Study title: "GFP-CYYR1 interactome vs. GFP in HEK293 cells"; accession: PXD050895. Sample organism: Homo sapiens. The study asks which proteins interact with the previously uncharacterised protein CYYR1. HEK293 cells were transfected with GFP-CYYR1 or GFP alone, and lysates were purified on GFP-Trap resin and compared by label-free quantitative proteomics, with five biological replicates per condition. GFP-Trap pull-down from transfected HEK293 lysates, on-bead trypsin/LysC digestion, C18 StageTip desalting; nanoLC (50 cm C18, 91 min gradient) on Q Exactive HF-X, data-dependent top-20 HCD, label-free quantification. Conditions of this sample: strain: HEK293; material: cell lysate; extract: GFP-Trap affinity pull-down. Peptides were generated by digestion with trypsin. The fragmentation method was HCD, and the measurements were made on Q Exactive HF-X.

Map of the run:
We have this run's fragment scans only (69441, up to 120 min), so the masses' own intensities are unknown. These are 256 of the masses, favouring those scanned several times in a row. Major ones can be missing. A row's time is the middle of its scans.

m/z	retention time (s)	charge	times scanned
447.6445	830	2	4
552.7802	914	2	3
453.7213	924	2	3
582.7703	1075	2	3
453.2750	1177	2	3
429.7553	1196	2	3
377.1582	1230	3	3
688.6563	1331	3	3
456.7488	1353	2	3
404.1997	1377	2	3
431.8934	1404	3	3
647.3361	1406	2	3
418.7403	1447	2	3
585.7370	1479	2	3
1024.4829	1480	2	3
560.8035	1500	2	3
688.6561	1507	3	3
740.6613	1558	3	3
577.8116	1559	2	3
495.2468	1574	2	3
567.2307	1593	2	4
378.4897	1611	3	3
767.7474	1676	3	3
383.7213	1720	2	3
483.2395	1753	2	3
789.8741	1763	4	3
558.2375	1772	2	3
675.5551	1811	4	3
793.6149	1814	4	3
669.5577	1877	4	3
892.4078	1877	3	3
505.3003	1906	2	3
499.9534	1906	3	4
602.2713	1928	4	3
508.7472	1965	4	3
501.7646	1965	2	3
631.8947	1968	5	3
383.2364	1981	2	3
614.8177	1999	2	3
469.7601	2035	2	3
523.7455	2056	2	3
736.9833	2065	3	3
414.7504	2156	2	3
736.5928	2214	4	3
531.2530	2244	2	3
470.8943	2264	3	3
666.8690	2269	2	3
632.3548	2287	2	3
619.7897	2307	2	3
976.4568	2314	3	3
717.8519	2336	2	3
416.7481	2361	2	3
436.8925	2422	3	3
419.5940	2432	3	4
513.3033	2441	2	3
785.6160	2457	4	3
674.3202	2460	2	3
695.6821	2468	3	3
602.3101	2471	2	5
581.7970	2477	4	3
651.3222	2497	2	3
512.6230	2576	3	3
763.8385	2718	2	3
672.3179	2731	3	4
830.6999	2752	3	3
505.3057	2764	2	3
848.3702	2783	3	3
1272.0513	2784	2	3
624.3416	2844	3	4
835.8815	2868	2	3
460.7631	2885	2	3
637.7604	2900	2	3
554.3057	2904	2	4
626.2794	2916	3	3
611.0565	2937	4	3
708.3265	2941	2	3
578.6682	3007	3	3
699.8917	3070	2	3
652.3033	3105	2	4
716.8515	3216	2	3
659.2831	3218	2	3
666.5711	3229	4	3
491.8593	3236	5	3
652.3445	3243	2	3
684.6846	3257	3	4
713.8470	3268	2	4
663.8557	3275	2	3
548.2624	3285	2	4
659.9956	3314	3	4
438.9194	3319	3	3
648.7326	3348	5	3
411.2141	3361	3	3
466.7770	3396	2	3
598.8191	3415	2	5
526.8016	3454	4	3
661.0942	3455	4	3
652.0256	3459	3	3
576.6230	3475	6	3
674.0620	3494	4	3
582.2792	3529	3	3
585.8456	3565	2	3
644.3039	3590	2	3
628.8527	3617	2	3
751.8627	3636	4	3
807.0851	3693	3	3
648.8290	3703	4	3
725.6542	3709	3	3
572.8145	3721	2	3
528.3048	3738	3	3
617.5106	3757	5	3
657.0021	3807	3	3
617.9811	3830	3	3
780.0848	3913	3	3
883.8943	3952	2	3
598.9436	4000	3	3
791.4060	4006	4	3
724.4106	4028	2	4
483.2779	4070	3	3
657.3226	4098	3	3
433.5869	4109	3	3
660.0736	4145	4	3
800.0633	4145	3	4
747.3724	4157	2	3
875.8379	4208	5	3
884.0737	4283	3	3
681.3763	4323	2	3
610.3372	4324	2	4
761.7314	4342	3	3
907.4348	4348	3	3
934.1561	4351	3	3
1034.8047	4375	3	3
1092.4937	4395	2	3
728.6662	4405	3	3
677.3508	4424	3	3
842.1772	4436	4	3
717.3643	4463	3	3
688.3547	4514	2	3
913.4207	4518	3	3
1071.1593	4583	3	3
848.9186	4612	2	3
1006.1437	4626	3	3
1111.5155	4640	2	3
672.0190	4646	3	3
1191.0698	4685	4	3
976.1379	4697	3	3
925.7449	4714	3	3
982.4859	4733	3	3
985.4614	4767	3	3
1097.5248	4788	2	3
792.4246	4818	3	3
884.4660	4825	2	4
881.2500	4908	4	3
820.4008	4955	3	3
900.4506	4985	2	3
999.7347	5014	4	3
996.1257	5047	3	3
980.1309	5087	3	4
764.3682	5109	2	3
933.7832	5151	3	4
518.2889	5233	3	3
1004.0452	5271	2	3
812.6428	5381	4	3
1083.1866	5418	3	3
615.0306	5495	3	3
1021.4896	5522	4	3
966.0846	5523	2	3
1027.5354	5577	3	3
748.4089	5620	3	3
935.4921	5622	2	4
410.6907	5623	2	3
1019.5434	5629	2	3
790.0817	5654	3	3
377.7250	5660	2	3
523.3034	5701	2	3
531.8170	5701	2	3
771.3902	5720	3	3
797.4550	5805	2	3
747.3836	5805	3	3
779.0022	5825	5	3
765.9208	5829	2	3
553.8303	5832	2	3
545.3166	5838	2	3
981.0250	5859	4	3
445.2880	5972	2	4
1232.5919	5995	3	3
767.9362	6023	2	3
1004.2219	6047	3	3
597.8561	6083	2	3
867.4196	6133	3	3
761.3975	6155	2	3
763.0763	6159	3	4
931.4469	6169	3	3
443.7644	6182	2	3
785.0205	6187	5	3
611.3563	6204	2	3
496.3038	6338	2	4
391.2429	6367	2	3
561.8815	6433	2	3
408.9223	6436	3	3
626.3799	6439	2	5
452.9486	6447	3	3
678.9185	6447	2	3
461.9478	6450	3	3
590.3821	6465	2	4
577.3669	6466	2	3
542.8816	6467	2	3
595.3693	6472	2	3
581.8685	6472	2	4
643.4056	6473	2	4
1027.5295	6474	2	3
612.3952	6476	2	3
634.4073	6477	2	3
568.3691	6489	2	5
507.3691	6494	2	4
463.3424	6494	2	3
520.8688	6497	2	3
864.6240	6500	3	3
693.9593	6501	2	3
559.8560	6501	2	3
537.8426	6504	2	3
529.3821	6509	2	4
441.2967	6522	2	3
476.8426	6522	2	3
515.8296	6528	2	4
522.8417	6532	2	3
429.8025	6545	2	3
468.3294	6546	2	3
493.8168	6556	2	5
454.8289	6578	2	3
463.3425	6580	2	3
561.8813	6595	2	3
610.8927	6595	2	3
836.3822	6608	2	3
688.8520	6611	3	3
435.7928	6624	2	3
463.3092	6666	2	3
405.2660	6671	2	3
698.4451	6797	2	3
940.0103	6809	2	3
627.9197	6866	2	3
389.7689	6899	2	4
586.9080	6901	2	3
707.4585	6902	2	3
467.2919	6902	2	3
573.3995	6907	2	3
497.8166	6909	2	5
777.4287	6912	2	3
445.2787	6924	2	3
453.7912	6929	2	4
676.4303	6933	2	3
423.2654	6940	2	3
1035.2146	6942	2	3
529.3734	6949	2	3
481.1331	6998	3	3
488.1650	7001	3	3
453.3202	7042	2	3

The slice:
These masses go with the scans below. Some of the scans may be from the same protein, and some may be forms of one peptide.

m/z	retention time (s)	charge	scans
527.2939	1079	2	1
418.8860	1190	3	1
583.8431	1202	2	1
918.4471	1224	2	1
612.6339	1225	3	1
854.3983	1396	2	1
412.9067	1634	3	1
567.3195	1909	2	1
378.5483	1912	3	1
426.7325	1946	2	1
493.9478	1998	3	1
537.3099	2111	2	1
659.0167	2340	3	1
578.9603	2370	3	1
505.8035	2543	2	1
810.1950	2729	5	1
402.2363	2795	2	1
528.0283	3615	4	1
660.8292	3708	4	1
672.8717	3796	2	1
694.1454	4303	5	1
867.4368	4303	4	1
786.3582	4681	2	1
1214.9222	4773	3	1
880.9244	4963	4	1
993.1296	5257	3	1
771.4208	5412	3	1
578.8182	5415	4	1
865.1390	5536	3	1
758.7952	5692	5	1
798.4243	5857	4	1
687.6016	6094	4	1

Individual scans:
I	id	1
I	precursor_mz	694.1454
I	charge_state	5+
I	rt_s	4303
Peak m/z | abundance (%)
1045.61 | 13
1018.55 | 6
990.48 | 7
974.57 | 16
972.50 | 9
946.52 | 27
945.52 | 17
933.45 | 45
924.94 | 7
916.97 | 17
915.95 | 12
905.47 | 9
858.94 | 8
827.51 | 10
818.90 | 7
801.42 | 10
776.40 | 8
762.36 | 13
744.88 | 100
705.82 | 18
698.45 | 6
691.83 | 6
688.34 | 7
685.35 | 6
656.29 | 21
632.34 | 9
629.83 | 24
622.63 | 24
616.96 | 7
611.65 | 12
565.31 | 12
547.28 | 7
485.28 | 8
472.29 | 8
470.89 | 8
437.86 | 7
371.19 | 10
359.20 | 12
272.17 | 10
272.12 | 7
Fragment ions:
272.12 → int. PSS
437.86 → b11+++
470.89 → b12+++
565.31 → y10++
622.63 → b16+++
629.83 → y11++
656.29 → b11++
685.35 → y12-H2O++
705.82 → b12++
744.88 → y13++
762.36 → b13++
801.42 → y14++
818.90 → b14++
858.94 → y15++
915.95 → y16++
924.94 → b16-NH3++
933.45 → b16++
972.50 → y17++
ID: KGEREEMQDAHVILNDITEECRPPSSLITR
Confidence in the match: 90%

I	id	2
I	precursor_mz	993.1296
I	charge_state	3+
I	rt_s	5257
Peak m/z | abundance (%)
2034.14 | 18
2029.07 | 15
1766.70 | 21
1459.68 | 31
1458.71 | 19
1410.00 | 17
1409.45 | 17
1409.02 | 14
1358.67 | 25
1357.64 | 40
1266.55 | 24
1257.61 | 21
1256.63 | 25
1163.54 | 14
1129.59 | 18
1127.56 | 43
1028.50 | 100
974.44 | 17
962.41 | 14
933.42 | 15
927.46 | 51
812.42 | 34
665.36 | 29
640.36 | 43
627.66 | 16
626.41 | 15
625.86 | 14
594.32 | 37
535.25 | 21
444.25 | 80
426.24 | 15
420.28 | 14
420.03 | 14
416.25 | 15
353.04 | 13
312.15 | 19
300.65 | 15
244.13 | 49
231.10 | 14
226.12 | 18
Fragment ions:
226.12 → b2-H2O
231.10 → int. TE
244.13 → b2
312.15 → int. PVD
416.25 → a4
426.24 → b4-H2O
444.25 → b4
594.32 → y5
640.36 → b6
665.36 → y6
812.42 → y7
927.46 → y8
1028.50 → y9
1127.56 → y10
1256.63 → y11
1357.64 → y12
1458.71 → y13
ID: KDSLPVCPVDASGCFTTEVTDFAGQYVK
Confidence in the match: 90%

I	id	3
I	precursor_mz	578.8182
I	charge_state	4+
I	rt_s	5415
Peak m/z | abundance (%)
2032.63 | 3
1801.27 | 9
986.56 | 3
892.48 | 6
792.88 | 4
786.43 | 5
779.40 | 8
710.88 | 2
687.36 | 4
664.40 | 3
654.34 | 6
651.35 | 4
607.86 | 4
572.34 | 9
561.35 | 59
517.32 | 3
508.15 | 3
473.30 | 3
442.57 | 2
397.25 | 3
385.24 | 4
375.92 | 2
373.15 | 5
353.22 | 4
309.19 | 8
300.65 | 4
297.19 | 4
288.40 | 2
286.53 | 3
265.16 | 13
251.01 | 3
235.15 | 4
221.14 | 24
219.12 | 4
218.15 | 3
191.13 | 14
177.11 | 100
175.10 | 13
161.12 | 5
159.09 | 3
Fragment ions:
218.15 → y2
572.34 → y5
651.35 → b6
654.34 → y12++
687.36 → y6
710.88 → y13++
779.40 → b7
786.43 → y7
892.48 → b8
986.56 → y9
ID: DIHTLAQLISAYSLVDPEKAK
Confidence in the match: 90%

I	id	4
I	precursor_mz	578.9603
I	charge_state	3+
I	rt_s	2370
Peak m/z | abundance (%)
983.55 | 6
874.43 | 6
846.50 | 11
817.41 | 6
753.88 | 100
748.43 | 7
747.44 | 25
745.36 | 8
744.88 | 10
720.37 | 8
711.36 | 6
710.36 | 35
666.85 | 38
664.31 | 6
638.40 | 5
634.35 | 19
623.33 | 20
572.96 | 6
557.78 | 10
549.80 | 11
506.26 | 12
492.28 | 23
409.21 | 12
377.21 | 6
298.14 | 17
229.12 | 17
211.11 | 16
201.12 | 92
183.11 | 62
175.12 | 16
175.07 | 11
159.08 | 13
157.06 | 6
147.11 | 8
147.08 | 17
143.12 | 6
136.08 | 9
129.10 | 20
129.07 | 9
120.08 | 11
Fragment ions:
120.08 → F immonium
147.08 → int. SS-CO
157.06 → int. SS-H2O
175.07 → int. SS
175.12 → y1
201.12 → a2
211.11 → b2-H2O
229.12 → b2
298.14 → b3-H2O
377.21 → y3
492.28 → y8++
506.26 → y4
549.80 → y9++
572.96 → p-H2O+++
623.33 → y10++
634.35 → y5
666.85 → y11++
710.36 → y12++
744.88 → y13-H2O++
745.36 → y13-NH3++
747.44 → y6
753.88 → y13++
846.50 → y7
ID: EVSSSFDHVIKETTR
Confidence in the match: 99%

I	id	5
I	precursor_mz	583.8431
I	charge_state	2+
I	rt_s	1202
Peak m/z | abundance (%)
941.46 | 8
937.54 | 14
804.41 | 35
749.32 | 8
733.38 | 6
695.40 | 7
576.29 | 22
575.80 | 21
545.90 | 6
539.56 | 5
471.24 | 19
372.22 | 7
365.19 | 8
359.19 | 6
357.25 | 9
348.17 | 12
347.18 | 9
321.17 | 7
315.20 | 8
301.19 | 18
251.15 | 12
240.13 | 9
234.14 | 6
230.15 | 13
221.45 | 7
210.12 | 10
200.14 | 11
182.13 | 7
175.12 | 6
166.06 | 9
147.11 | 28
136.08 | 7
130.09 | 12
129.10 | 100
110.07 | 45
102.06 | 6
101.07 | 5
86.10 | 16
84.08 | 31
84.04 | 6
Fragment ions:
84.04 → E-H2O immonium
84.08 → K-NH3 immonium
86.10 → L/I immonium
102.06 → E immonium
129.10 → y1-H2O
130.09 → y1-NH3
136.08 → Y immonium
147.11 → y1
230.15 → b2
357.25 → y3-NH3
359.19 → b3
695.40 → y6
937.54 → y8
ID: TKELGYTVKK
Confidence in the match: 90%

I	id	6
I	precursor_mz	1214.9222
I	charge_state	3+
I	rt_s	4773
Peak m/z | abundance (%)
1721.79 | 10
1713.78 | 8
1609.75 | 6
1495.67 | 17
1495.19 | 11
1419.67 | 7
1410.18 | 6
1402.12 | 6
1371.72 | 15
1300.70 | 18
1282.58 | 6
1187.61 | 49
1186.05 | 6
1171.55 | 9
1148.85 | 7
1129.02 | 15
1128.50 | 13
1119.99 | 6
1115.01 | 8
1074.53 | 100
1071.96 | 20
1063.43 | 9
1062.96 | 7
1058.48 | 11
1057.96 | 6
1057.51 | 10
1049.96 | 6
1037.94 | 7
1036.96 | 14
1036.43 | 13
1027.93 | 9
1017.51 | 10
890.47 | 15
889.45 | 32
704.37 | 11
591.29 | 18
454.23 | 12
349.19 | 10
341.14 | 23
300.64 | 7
Fragment ions:
341.14 → int. PEN
349.19 → y3
454.23 → int. PENL
591.29 → y5
704.37 → y6
889.45 → y8
1017.51 → y9
1057.51 → y10-NH3
1074.53 → y10
1187.61 → y11
1282.58 → y24++
1300.70 → y12
1371.72 → y13
1402.12 → y26-H2O++
1609.75 → y30++
1713.78 → y32-H2O++
ID: VVPENLGLQEGTHELCYNTACALIGQGQLNQAMK
Confidence in the match: 90%

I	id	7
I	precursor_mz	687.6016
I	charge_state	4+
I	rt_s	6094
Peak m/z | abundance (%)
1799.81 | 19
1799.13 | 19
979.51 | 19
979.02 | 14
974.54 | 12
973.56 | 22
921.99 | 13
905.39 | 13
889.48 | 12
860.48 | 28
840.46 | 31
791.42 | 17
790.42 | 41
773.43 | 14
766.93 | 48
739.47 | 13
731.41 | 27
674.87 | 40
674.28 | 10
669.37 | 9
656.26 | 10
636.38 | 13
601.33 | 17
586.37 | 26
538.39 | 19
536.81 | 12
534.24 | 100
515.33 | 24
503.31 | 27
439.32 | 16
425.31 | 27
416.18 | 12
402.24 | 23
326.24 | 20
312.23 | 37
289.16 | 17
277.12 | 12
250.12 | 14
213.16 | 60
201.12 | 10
Fragment ions:
536.81 → y9++
601.33 → y10++
636.38 → y5
674.28 → b7-H2O
674.87 → y11++
731.41 → y12++
766.93 → y13++
773.43 → y6
840.46 → y14++
860.48 → y7
905.39 → b9
921.99 → y15++
973.56 → y8
979.02 → y16++
979.51 → y16++ M+1
ID: VGMDSTTVNYFALFEVISHSFVRK
Confidence in the match: 99%

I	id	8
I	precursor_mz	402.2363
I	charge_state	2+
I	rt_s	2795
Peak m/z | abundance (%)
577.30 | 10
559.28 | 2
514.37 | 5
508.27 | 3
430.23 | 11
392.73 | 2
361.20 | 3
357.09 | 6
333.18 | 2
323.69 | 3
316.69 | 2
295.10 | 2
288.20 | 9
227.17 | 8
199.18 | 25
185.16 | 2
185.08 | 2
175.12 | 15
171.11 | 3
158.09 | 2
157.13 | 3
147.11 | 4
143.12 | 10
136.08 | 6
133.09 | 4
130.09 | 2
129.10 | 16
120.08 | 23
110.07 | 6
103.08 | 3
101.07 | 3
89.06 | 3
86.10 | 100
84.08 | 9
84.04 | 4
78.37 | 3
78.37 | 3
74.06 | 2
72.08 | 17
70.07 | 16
Fragment ions:
70.07 → P immonium
84.04 → E-H2O immonium
84.08 → K-NH3 immonium
86.10 → L/I immonium
120.08 → F immonium
129.10 → y1-H2O
130.09 → y1-NH3
147.11 → y1
199.18 → a2
227.17 → b2
333.18 → y3
430.23 → y4
577.30 → y5
ID: LIFPGEK
Confidence in the match: 95%

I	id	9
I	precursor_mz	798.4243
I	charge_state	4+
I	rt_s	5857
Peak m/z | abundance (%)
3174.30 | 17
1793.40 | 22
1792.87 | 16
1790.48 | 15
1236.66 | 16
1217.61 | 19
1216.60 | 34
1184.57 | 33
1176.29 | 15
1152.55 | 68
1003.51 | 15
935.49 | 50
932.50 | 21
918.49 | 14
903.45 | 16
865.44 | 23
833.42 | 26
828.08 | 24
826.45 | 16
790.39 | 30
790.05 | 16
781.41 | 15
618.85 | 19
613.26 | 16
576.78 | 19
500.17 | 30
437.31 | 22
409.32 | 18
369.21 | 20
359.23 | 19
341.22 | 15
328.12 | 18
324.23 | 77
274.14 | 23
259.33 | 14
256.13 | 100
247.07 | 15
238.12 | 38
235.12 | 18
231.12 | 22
Fragment ions:
256.13 → b3-H2O
274.14 → b3
324.23 → int. LPL
328.12 → y3
369.21 → b4-H2O
437.31 → int. LPLL
500.17 → y5
576.78 → y11++
613.26 → y6
790.05 → y21+++
790.39 → y21+++ M+1
865.44 → y23+++
935.49 → y25+++
1152.55 → y11
1184.57 → y21++
ID: VSSLPLLLPYWRDVAEAKPELSLLGDGDH
Confidence in the match: 90%

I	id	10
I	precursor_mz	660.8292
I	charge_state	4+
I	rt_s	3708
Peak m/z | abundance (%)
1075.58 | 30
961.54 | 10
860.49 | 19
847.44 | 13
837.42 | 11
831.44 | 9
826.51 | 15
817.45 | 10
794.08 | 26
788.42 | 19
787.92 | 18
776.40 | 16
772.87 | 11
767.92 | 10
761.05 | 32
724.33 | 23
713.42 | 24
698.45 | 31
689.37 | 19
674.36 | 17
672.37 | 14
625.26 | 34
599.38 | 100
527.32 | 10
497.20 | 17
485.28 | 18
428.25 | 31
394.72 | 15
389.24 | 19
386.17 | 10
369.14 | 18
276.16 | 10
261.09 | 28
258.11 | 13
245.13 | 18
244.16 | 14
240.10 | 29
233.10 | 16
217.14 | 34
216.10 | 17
Fragment ions:
233.10 → a2
261.09 → b2
394.72 → y6++
761.05 → y19+++
788.42 → y6
794.08 → y20+++
ID: MEVSQEDDKALQLLHDIREQSR
Confidence in the match: 60%

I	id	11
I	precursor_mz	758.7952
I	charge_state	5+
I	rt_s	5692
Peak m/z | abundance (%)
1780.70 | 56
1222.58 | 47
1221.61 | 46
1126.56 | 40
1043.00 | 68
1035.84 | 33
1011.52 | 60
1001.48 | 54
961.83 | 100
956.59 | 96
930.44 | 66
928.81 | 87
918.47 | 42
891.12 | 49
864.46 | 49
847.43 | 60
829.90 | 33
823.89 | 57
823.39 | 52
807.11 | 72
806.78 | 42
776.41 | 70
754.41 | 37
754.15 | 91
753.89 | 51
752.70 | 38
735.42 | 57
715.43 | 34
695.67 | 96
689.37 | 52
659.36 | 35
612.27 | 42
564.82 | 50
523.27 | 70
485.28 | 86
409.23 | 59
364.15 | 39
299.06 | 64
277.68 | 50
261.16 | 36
Fragment ions:
364.15 → b3
409.23 → y3
523.27 → y4
735.42 → y6
847.43 → y7-NH3
864.46 → y7
1126.56 → y9
ID: SEFILDPPKPKPPAWFNGILTWEDFELVNPHR
Confidence in the match: 60%

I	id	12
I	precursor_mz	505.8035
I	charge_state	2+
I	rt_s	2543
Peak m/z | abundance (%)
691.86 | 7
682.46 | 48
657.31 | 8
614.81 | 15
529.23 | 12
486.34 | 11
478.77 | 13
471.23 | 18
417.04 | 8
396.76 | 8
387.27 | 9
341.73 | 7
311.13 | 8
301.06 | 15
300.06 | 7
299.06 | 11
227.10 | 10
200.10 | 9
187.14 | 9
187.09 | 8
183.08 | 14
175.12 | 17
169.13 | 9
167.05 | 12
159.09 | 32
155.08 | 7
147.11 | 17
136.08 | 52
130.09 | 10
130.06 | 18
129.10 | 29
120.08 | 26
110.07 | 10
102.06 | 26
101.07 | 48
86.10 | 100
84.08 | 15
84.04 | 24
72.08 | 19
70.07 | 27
Fragment ions:
70.07 → P immonium
72.08 → V immonium
84.04 → E-H2O immonium
86.10 → L/I immonium
101.07 → Q immonium
102.06 → a1
175.12 → y1
183.08 → b2-H2O
311.13 → b3-H2O
341.73 → y6++
387.27 → y3
486.34 → y4
682.46 → y6
ID: EAQPVVVIR
Confidence in the match: 99%

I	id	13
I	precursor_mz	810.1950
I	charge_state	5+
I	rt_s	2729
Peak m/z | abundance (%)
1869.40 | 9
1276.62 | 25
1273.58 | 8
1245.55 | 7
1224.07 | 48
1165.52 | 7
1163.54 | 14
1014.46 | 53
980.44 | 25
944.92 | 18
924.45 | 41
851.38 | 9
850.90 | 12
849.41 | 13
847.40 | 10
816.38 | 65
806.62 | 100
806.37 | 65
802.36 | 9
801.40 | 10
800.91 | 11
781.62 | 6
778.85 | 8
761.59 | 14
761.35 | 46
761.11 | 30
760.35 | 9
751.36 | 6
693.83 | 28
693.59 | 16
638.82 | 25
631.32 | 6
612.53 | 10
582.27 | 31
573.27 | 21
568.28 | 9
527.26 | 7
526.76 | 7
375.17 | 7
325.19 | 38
Fragment ions:
325.19 → int. PQV
573.27 → b11-H2O++
582.27 → b11++
638.82 → b12++
751.36 → b14++
760.35 → y21+++
800.91 → b15++
816.38 → y23+++
847.40 → b8
849.41 → y24+++
924.45 → y26+++
1163.54 → b11
1224.07 → y23++
1276.62 → b12
ID: SDVTHHAVTSQLPQVPAGAGSRPIGEQEEEEYETKGGR
Confidence in the match: 60%

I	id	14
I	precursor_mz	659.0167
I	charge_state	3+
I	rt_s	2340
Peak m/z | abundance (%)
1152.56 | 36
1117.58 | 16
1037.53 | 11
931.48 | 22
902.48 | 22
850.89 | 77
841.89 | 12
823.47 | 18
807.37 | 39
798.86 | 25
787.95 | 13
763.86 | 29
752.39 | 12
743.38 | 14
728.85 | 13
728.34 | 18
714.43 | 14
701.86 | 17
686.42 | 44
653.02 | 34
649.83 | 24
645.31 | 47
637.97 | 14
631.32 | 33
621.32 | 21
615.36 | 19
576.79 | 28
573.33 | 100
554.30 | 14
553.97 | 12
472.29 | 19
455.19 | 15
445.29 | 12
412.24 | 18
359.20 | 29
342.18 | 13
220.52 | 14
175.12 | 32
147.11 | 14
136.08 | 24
Fragment ions:
175.12 → y1
342.18 → y3-NH3
359.20 → y3
412.24 → y7++
472.29 → y4
553.97 → y14+++
554.30 → y10-NH3++
573.33 → y5
576.79 → b10++
621.32 → y16+++
645.31 → b11++
653.02 → p-H2O+++
686.42 → y6
701.86 → b12++
743.38 → b13-H2O++
752.39 → b13++
823.47 → y7
931.48 → y16++
1037.53 → b9
1152.56 → b10
ID: ISDLHRESVDHLTIPSR
Confidence in the match: 99%
Probably co-isolated: QASQGMVGQLAAR (2+), giving y6 615.36, y7 714.43, y9 902.48, y11 1117.58

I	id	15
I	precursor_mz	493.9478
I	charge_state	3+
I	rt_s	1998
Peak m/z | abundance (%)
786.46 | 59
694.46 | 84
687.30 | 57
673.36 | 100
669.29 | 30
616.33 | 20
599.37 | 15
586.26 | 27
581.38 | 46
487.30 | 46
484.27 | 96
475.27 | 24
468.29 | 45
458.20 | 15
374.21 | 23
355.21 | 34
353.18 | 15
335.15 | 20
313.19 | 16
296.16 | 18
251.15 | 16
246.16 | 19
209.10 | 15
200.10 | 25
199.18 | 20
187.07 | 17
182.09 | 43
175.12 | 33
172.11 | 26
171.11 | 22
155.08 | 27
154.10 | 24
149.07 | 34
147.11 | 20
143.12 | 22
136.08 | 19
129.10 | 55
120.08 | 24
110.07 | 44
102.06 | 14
Fragment ions:
102.06 → a1
110.07 → H immonium
129.10 → y1-H2O
147.11 → y1
335.15 → b6-H2O++
355.21 → y3
458.20 → b4
468.29 → y4
581.38 → y5
586.26 → b5
669.29 → b6-H2O
687.30 → b6
694.46 → y6
ID: ERGDQTVLILHAK
Confidence in the match: 99%

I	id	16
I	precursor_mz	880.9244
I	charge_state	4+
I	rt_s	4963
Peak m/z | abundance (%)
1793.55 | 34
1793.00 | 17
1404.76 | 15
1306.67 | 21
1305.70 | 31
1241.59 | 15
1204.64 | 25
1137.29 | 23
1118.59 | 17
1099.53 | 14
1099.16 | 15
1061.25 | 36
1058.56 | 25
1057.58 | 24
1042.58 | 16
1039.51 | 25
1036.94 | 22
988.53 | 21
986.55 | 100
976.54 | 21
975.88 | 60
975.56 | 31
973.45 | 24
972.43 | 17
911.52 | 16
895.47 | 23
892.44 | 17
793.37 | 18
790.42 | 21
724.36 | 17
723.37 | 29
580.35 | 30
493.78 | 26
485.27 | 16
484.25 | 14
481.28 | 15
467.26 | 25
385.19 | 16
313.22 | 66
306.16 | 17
Fragment ions:
723.37 → y6
972.43 → y17++
1036.94 → y18++
ID: LLEVDLKNGYGFVEFEDSRDADDAVYELNGK
Confidence in the match: 60%

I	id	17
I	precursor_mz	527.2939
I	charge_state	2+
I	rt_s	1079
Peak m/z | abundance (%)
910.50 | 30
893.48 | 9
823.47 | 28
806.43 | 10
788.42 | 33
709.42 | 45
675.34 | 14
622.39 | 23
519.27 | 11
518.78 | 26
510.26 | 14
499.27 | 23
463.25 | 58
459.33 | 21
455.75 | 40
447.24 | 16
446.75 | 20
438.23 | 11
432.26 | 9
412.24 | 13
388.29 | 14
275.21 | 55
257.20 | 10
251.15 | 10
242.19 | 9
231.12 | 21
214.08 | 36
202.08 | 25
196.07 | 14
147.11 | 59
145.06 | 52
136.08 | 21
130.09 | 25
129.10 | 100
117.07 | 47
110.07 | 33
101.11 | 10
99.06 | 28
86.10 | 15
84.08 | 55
Fragment ions:
84.08 → K-NH3 immonium
86.10 → L/I immonium
101.11 → a1
110.07 → H immonium
432.26 → y4
463.25 → y8++
518.78 → p-NH3++
675.34 → y6
788.42 → y7
ID: KHLQDLSGR
Confidence in the match: 99%
Probably co-isolated: GSSNSYAIKK (2+), giving b2 145.06, y1 147.11, y2 275.21, y3 388.29, y4 459.33, y5 622.39, y6 709.42, y7 823.47, y8 910.50

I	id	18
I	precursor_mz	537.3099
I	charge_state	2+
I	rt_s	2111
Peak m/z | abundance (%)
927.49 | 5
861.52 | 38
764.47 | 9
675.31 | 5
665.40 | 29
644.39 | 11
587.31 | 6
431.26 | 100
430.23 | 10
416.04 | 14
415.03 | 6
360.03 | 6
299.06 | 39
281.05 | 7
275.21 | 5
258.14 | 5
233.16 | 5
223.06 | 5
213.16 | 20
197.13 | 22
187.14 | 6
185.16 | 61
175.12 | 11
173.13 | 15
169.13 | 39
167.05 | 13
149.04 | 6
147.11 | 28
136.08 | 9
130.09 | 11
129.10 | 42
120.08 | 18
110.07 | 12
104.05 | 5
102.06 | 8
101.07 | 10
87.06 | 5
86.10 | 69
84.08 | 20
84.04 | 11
Fragment ions:
84.04 → E-H2O immonium
84.08 → K-NH3 immonium
86.10 → L/I immonium
87.06 → a1
102.06 → E immonium
120.08 → F immonium
129.10 → y1-H2O
130.09 → y1-NH3
147.11 → y1
258.14 → y2-H2O
430.23 → y4
644.39 → b5
927.49 → b8
ID: NRLIFPGEK
Confidence in the match: 85%

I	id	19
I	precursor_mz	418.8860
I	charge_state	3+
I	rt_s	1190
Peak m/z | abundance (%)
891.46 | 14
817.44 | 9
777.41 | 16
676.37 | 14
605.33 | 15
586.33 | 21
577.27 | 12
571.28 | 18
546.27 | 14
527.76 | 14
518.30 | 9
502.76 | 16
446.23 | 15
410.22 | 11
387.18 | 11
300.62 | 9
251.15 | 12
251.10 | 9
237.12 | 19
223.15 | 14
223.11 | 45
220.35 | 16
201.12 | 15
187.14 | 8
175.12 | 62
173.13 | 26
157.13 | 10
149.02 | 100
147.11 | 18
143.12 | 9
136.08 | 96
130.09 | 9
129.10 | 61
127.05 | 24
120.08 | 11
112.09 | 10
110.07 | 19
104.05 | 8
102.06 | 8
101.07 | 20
Fragment ions:
112.09 → R-NH3 immonium
136.08 → Y immonium
173.13 → a2
175.12 → y1
201.12 → b2
446.23 → y8++
518.30 → y4
527.76 → y9++
571.28 → y10++
605.33 → y5
676.37 → y6
777.41 → y7
891.46 → y8
ID: LSYNTASNKTR
Confidence in the match: 99%

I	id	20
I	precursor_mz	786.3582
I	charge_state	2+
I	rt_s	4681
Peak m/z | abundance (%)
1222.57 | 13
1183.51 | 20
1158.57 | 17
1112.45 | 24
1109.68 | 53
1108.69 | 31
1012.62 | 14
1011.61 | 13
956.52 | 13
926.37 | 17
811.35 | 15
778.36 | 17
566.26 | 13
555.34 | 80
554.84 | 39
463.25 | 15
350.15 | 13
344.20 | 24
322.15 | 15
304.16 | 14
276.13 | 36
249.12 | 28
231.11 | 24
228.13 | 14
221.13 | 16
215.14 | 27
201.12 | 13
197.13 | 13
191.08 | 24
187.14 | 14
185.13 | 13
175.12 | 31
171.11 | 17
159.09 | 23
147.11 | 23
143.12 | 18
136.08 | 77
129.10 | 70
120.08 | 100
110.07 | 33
Fragment ions:
120.08 → F immonium
159.09 → W immonium
175.12 → y1
276.13 → b3
304.16 → y2
811.35 → y7
926.37 → y8
1112.45 → y9
1183.51 → y10
ID: GAFLAWDTGFSDER
Confidence in the match: 99%

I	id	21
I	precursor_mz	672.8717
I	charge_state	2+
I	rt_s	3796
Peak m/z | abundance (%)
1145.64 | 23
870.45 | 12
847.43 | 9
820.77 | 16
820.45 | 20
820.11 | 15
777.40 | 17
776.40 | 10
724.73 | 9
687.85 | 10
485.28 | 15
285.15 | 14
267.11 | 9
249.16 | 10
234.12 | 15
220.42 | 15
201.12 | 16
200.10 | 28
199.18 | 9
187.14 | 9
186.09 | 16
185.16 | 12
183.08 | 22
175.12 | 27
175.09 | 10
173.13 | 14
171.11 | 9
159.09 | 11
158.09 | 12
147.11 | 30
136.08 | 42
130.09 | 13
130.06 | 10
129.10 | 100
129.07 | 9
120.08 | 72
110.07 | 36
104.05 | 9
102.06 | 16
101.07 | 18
Fragment ions:
101.07 → Q immonium
102.06 → E immonium
129.10 → y1-H2O
130.09 → y1-NH3
147.11 → y1
183.08 → b2-NH3
200.10 → b2
1145.64 → y10
ID: AQSENLELLSLK
Confidence in the match: 60%

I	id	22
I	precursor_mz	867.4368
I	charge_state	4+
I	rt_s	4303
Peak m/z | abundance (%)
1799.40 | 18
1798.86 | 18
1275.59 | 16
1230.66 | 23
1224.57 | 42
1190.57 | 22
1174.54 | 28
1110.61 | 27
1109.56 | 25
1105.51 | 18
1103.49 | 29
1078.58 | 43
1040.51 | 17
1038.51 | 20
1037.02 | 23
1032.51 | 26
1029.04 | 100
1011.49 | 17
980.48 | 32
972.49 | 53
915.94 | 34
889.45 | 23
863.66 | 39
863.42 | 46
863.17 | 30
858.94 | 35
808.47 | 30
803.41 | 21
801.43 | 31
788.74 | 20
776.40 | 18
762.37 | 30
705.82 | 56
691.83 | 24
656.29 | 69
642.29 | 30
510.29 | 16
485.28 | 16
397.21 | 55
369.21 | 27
The same neutral mass as scan 1, at another charge and at about the same time. The peaks in common include that scan's b11++, b12++, b13++, y14++, y15++, y16++ and y17++.
Fragment ions:
656.29 → b11++
705.82 → b12++
762.37 → b13++
788.74 → y21+++
801.43 → y14++
858.94 → y15++
863.17 → p-NH3++++
863.42 → p-NH3++++ M+1
915.94 → y16++
972.49 → y17++
1029.04 → y18++
1040.51 → b18++
1078.58 → y19++
1103.49 → b9
ID: KGEREEMQDAHVILNDITEECRPPSSLITR
Confidence in the match: 90%

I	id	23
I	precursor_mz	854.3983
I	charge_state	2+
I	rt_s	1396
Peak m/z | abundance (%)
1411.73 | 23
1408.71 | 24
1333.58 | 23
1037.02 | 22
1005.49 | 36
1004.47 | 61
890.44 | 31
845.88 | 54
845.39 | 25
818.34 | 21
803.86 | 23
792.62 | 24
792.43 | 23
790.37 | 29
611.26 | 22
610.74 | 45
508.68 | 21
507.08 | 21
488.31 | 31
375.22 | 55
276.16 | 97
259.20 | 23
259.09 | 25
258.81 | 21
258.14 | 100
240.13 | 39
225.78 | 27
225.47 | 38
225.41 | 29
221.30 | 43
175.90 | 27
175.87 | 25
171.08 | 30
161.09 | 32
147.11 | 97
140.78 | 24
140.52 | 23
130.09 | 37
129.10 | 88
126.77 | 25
Fragment ions:
129.10 → y1-H2O
130.09 → y1-NH3
147.11 → y1
161.09 → a2
171.08 → b2-H2O
258.14 → y2-H2O
259.09 → int. EE
276.16 → y2
375.22 → y3
488.31 → y4
610.74 → b11++
803.86 → y14++
818.34 → b7
845.39 → p-H2O++
845.88 → p-NH3++
890.44 → y8
1004.47 → y9
1333.58 → b12
ID: TSEEEKNGSEELVEK
Confidence in the match: 99%

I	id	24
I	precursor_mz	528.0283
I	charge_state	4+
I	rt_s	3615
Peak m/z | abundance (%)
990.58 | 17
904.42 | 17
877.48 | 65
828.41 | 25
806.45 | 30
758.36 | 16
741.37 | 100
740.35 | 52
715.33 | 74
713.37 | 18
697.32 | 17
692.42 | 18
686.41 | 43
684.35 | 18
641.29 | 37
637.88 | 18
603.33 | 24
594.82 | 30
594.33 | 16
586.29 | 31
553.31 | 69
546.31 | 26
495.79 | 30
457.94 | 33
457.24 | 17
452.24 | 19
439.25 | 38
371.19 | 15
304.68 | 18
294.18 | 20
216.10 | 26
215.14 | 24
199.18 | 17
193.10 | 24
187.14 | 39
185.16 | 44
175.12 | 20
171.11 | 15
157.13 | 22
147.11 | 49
Fragment ions:
147.11 → y1
157.13 → a2
187.14 → int. TL-CO
215.14 → int. TL
216.10 → int. NT
371.19 → b7++
439.25 → y7++
495.79 → y8++
546.31 → y9++
553.31 → b5
594.33 → y10-H2O++
594.82 → y10-NH3++
603.33 → y10++
684.35 → b6
713.37 → y12++
741.37 → b7
806.45 → y6
877.48 → y7
904.42 → b8
990.58 → y8
ID: ALRPDMGYNTLANFRIEK
Confidence in the match: 99%

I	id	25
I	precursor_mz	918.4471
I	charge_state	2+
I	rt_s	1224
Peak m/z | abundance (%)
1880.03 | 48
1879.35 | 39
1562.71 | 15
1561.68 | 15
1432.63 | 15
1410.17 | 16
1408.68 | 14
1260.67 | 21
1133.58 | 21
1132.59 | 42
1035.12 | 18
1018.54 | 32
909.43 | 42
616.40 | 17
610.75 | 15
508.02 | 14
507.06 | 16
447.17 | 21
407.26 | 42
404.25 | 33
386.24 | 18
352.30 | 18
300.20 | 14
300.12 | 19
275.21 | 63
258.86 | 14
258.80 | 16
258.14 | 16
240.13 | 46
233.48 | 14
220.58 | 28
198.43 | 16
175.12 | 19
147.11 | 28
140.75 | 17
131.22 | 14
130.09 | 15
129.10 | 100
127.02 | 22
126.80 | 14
Compared with scan 23, the neutral mass is about 128.10 Da heavier. The peaks in common include that scan's b11++ and y1. Shifted by that mass: scan 23's y2 to 404.25 (y3 here), y4 to 616.40 (y5 here), y8 to 1018.54 (y9 here), y9 to 1132.59 (y10 here).
Fragment ions:
129.10 → y1-H2O
130.09 → y1-NH3
147.11 → y1
275.21 → y2
300.12 → b3-H2O
386.24 → y3-H2O
404.25 → y3
447.17 → b4
610.75 → b11++
616.40 → y5
909.43 → p-H2O++
1018.54 → y9
1132.59 → y10
1260.67 → y11
1432.63 → b13
1561.68 → b14
ID: TSEEEKNGSEELVEKK
Confidence in the match: 99%

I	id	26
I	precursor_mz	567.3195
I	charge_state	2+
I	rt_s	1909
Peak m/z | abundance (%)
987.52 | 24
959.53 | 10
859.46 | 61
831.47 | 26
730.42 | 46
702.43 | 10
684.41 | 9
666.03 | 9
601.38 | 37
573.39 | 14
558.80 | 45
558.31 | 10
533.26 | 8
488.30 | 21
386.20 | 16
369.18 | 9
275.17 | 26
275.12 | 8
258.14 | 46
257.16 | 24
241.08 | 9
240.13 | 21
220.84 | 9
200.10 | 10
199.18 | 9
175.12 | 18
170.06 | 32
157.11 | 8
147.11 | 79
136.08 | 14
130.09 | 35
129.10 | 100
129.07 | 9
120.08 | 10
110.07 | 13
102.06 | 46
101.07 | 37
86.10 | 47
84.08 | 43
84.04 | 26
Fragment ions:
84.04 → E-H2O immonium
84.08 → K-NH3 immonium
86.10 → L/I immonium
101.07 → Q immonium
102.06 → E immonium
120.08 → F immonium
129.10 → y1-H2O
130.09 → y1-NH3
147.11 → y1
257.16 → y2-H2O
258.14 → y2-NH3
275.17 → y2
386.20 → y3-H2O
488.30 → b4
533.26 → y4
558.31 → p-H2O++
558.80 → p-NH3++
573.39 → a5
601.38 → b5
702.43 → a6
730.42 → b6
831.47 → a7
859.46 → b7
959.53 → a8
987.52 → b8
ID: RAFLIEEQK
Confidence in the match: 99%

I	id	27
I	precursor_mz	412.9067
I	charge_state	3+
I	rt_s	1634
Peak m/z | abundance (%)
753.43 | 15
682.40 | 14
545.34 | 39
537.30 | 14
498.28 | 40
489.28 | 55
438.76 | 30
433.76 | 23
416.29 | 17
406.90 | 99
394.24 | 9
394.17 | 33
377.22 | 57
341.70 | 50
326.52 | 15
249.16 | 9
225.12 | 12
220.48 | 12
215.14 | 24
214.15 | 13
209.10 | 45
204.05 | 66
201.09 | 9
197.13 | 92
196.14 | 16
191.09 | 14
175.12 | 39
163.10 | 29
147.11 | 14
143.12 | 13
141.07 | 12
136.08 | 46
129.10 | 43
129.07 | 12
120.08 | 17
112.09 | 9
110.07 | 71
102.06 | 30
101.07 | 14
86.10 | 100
Fragment ions:
86.10 → L/I immonium
101.07 → a1
102.06 → E immonium
110.07 → H immonium
112.09 → R-NH3 immonium
175.12 → y1
209.10 → int. AH
214.15 → a2
225.12 → b2-NH3
341.70 → y5++
377.22 → y6++
406.90 → p-H2O+++
416.29 → y3
433.76 → y7++
489.28 → y8-H2O++
498.28 → y8++
537.30 → b5-H2O
545.34 → y4
682.40 → y5
753.43 → y6
ID: QLEIAHEKLR
Confidence in the match: 99%

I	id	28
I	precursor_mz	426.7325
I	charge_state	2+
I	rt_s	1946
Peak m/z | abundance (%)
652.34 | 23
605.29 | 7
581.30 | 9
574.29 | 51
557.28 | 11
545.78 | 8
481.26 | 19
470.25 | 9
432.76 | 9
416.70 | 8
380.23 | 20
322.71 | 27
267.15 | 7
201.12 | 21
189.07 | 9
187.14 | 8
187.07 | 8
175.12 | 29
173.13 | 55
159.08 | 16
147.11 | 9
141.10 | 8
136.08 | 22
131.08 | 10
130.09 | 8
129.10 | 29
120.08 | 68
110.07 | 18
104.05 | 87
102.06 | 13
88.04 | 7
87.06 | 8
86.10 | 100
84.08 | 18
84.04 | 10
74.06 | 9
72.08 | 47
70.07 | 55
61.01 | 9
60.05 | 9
Fragment ions:
60.05 → a1
72.08 → V immonium
86.10 → L/I immonium
136.08 → Y immonium
173.13 → a2
175.12 → y1
201.12 → b2
581.30 → y5
652.34 → y6
ID: SLASYGVR
Confidence in the match: 90%

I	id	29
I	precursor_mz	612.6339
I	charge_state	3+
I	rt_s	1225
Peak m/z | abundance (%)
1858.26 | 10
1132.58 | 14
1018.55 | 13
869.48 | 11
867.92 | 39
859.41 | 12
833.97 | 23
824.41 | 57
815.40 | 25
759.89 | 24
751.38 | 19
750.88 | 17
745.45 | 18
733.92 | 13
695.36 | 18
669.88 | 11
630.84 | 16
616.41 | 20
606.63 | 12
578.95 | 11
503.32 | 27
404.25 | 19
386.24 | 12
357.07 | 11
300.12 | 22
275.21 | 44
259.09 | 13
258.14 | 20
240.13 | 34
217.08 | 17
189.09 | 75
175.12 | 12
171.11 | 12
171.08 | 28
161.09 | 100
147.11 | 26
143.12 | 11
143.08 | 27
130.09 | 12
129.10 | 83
Same neutral mass as scan 25, at another charge and at about the same time. Recurring here: that scan's y1, y2, y3, y5, y9 and y10.
Fragment ions:
129.10 → y1-H2O
130.09 → y1-NH3
147.11 → y1
161.09 → a2
171.08 → b2-H2O
189.09 → b2
217.08 → int. SE
240.13 → int. EK-H2O
258.14 → int. EK
259.09 → int. EE
275.21 → y2
300.12 → b3-H2O
386.24 → y3-H2O
404.25 → y3
503.32 → y4
578.95 → y15+++
606.63 → p-H2O+++
616.41 → y5
630.84 → y11++
695.36 → y12++
745.45 → y6
750.88 → y13-H2O++
751.38 → y13-H2O++ M+1
759.89 → y13++
815.40 → y14-H2O++
824.41 → y14++
859.41 → y15-NH3++
867.92 → y15++
1018.55 → y9
1132.58 → y10
ID: TSEEEKNGSEELVEKK
Confidence in the match: 99%

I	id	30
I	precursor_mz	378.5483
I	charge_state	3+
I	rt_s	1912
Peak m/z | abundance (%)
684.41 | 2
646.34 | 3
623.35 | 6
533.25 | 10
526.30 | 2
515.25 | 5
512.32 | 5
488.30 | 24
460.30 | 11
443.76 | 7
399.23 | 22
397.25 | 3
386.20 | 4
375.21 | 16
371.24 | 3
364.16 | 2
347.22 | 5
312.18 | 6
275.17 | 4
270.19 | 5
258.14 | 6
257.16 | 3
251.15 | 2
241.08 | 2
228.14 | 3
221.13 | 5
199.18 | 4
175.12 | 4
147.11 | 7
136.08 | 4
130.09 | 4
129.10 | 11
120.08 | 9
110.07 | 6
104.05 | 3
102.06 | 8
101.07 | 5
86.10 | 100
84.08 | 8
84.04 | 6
The same neutral mass as scan 26, at another charge and at about the same time. The peaks in common include that scan's b4, y1, y2 and y4.
Fragment ions:
84.04 → E-H2O immonium
84.08 → K-NH3 immonium
86.10 → L/I immonium
101.07 → Q immonium
102.06 → E immonium
120.08 → F immonium
129.10 → y1-H2O
130.09 → y1-NH3
147.11 → y1
228.14 → b2
257.16 → y2-H2O
258.14 → y2-NH3
275.17 → y2
347.22 → a3
375.21 → b3
386.20 → y3-H2O
460.30 → a4
488.30 → b4
515.25 → y4-H2O
533.25 → y4
646.34 → y5
ID: RAFLIEEQK
Confidence in the match: 99%
Probably co-isolated: RLELPEHLK (3+), giving b2 270.19, y3 397.25, b3 399.23, b4 512.32, y4 526.30, y5 623.35

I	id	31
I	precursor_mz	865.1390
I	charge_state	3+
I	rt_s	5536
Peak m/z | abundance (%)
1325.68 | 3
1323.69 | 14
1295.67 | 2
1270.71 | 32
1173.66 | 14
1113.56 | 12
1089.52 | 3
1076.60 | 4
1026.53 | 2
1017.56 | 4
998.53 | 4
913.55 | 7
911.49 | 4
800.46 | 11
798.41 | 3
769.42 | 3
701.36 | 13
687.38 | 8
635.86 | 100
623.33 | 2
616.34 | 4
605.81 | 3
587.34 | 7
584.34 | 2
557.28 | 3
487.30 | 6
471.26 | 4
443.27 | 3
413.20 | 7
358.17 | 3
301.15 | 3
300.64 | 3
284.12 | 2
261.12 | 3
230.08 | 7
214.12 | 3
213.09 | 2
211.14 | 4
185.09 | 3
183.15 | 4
Fragment ions:
183.15 → int. LP-CO
185.09 → int. PS
211.14 → int. LP
213.09 → int. DP
214.12 → b2
261.12 → int. PY
358.17 → int. PPY
413.20 → int. DLPS
471.26 → int. LPPY
487.30 → y4
557.28 → b10++
584.34 → int. PPYIL
587.34 → y10++
605.81 → b11++
616.34 → y5
635.86 → y11++
687.38 → y6
701.36 → b6
798.41 → b7
800.46 → y7
913.55 → y8
998.53 → b9
1076.60 → y9
1113.56 → b10
1173.66 → y10
1270.71 → y11
1323.69 → b12
ID: VNMKDLPSLDPLPPYILAEAQLR
Confidence in the match: 99%

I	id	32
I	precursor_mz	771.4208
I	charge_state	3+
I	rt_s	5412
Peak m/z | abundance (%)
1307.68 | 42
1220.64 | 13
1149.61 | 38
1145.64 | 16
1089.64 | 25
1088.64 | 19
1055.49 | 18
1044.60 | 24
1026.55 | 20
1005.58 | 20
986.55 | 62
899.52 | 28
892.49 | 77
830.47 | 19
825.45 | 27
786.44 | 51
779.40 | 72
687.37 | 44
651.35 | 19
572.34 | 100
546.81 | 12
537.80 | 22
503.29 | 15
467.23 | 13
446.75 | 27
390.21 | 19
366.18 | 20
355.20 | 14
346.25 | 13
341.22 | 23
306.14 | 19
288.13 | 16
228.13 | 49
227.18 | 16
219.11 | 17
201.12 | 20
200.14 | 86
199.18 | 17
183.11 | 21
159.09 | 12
Same neutral mass as scan 3, in a different charge state and at about the same time. Shared peaks include scan 3's b6, b7, b8, y5, y6, y7 and y9.
Fragment ions:
199.18 → int. LI-CO
200.14 → y2-H2O
201.12 → a2
227.18 → int. LI
346.25 → y3
355.20 → int. PEK
366.18 → b3
390.21 → b7++
446.75 → b8++
467.23 → b4
503.29 → b9++
537.80 → b10-H2O++
546.81 → b10++
572.34 → y5
651.35 → b6
687.37 → y6
779.40 → b7
786.44 → y7
892.49 → b8
899.52 → y8
986.55 → y9
1005.58 → b9
1145.64 → b11-H2O
1149.61 → y10
1220.64 → y11
1307.68 → y12
ID: DIHTLAQLISAYSLVDPEKAK
Confidence in the match: 99%

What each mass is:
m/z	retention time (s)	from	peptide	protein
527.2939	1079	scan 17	KHLQDLSGR	LRPAP1
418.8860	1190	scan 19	LSYNTASNKTR	RPL34
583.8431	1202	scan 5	TKELGYTVKK	LRPAP1
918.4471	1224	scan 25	TSEEEKNGSEELVEKK	ILKAP
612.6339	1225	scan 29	TSEEEKNGSEELVEKK	ILKAP
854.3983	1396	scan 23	TSEEEKNGSEELVEK	ILKAP
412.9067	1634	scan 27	QLEIAHEKLR	LRPAP1
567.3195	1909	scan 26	RAFLIEEQK	RPL34
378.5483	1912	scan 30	RAFLIEEQK	RPL34
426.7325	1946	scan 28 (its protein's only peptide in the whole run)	SLASYGVR	SHARPIN (rests on one peptide)
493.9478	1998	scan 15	ERGDQTVLILHAK	RBPJ
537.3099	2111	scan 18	NRLIFPGEK	CTU2
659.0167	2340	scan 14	ISDLHRESVDHLTIPSR	IARS1
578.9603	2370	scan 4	EVSSSFDHVIKETTR	MTCH2
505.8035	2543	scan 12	EAQPVVVIR	CTU2
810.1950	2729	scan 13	SDVTHHAVTSQLPQVPAGAGSRPIGEQEEEEYETKGGR (uncertain)	HECTD1, if the peptide is right
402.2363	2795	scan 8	LIFPGEK	CTU2
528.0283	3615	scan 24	ALRPDMGYNTLANFRIEK	NEK7
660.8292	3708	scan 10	MEVSQEDDKALQLLHDIREQSR (uncertain)	CIT, if the peptide is right
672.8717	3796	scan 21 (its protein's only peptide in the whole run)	AQSENLELLSLK (uncertain)	HYCC1, if the peptide is right (rests on one peptide)
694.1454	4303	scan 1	KGEREEMQDAHVILNDITEECRPPSSLITR	ILKAP
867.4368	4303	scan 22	KGEREEMQDAHVILNDITEECRPPSSLITR	ILKAP
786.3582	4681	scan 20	GAFLAWDTGFSDER	CTU2
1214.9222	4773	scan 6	VVPENLGLQEGTHELCYNTACALIGQGQLNQAMK	SRP72
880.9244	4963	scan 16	LLEVDLKNGYGFVEFEDSRDADDAVYELNGK (uncertain)	SRSF6, if the peptide is right
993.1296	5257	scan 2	KDSLPVCPVDASGCFTTEVTDFAGQYVK	IARS1
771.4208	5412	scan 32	DIHTLAQLISAYSLVDPEKAK	SRP72
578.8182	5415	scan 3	DIHTLAQLISAYSLVDPEKAK	SRP72
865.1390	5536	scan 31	VNMKDLPSLDPLPPYILAEAQLR	CTU2
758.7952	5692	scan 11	SEFILDPPKPKPPAWFNGILTWEDFELVNPHR (uncertain)	HECTD1, if the peptide is right
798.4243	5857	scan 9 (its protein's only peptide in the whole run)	VSSLPLLLPYWRDVAEAKPELSLLGDGDH	IAH1 (rests on one peptide)
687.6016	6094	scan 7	VGMDSTTVNYFALFEVISHSFVRK	SNX27

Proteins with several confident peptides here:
- Scans 1, 22, 23, 25 and 29: 3 peptides of Integrin-linked kinase-associated serine/threonine phosphatase 2C (ILKAP, Q9H0C8). These scans cover residues 81-96 and 115-144 of its 392 residues.
- Scans 2 and 14: 2 peptides of Isoleucine--tRNA ligase, cytoplasmic (IARS1, P41252). These scans cover residues 344-371 and 495-511 of its 1262 residues.
- Scans 3, 6 and 32: 2 peptides of Signal recognition particle subunit SRP72 (SRP72, O76094). These scans cover residues 164-197 and 480-500 of its 671 residues.
- Scans 5, 17 and 27: 3 peptides of Alpha-2-macroglobulin receptor-associated protein (LRPAP1, P30533). These scans cover residues 297-306 and 331-348 of its 357 residues.
- Scans 8, 12, 18, 20 and 31: 5 peptides of Cytoplasmic tRNA 2-thiolation protein 2 (CTU2, Q2VPK5). These scans cover residues 33-41, 66-74, 284-297 and 468-490 of its 515 residues.
- Scans 19, 26 and 30: 2 peptides of Large ribosomal subunit protein eL34 (RPL34, P49207). These scans cover residues 11-21 and 93-101 of its 117 residues.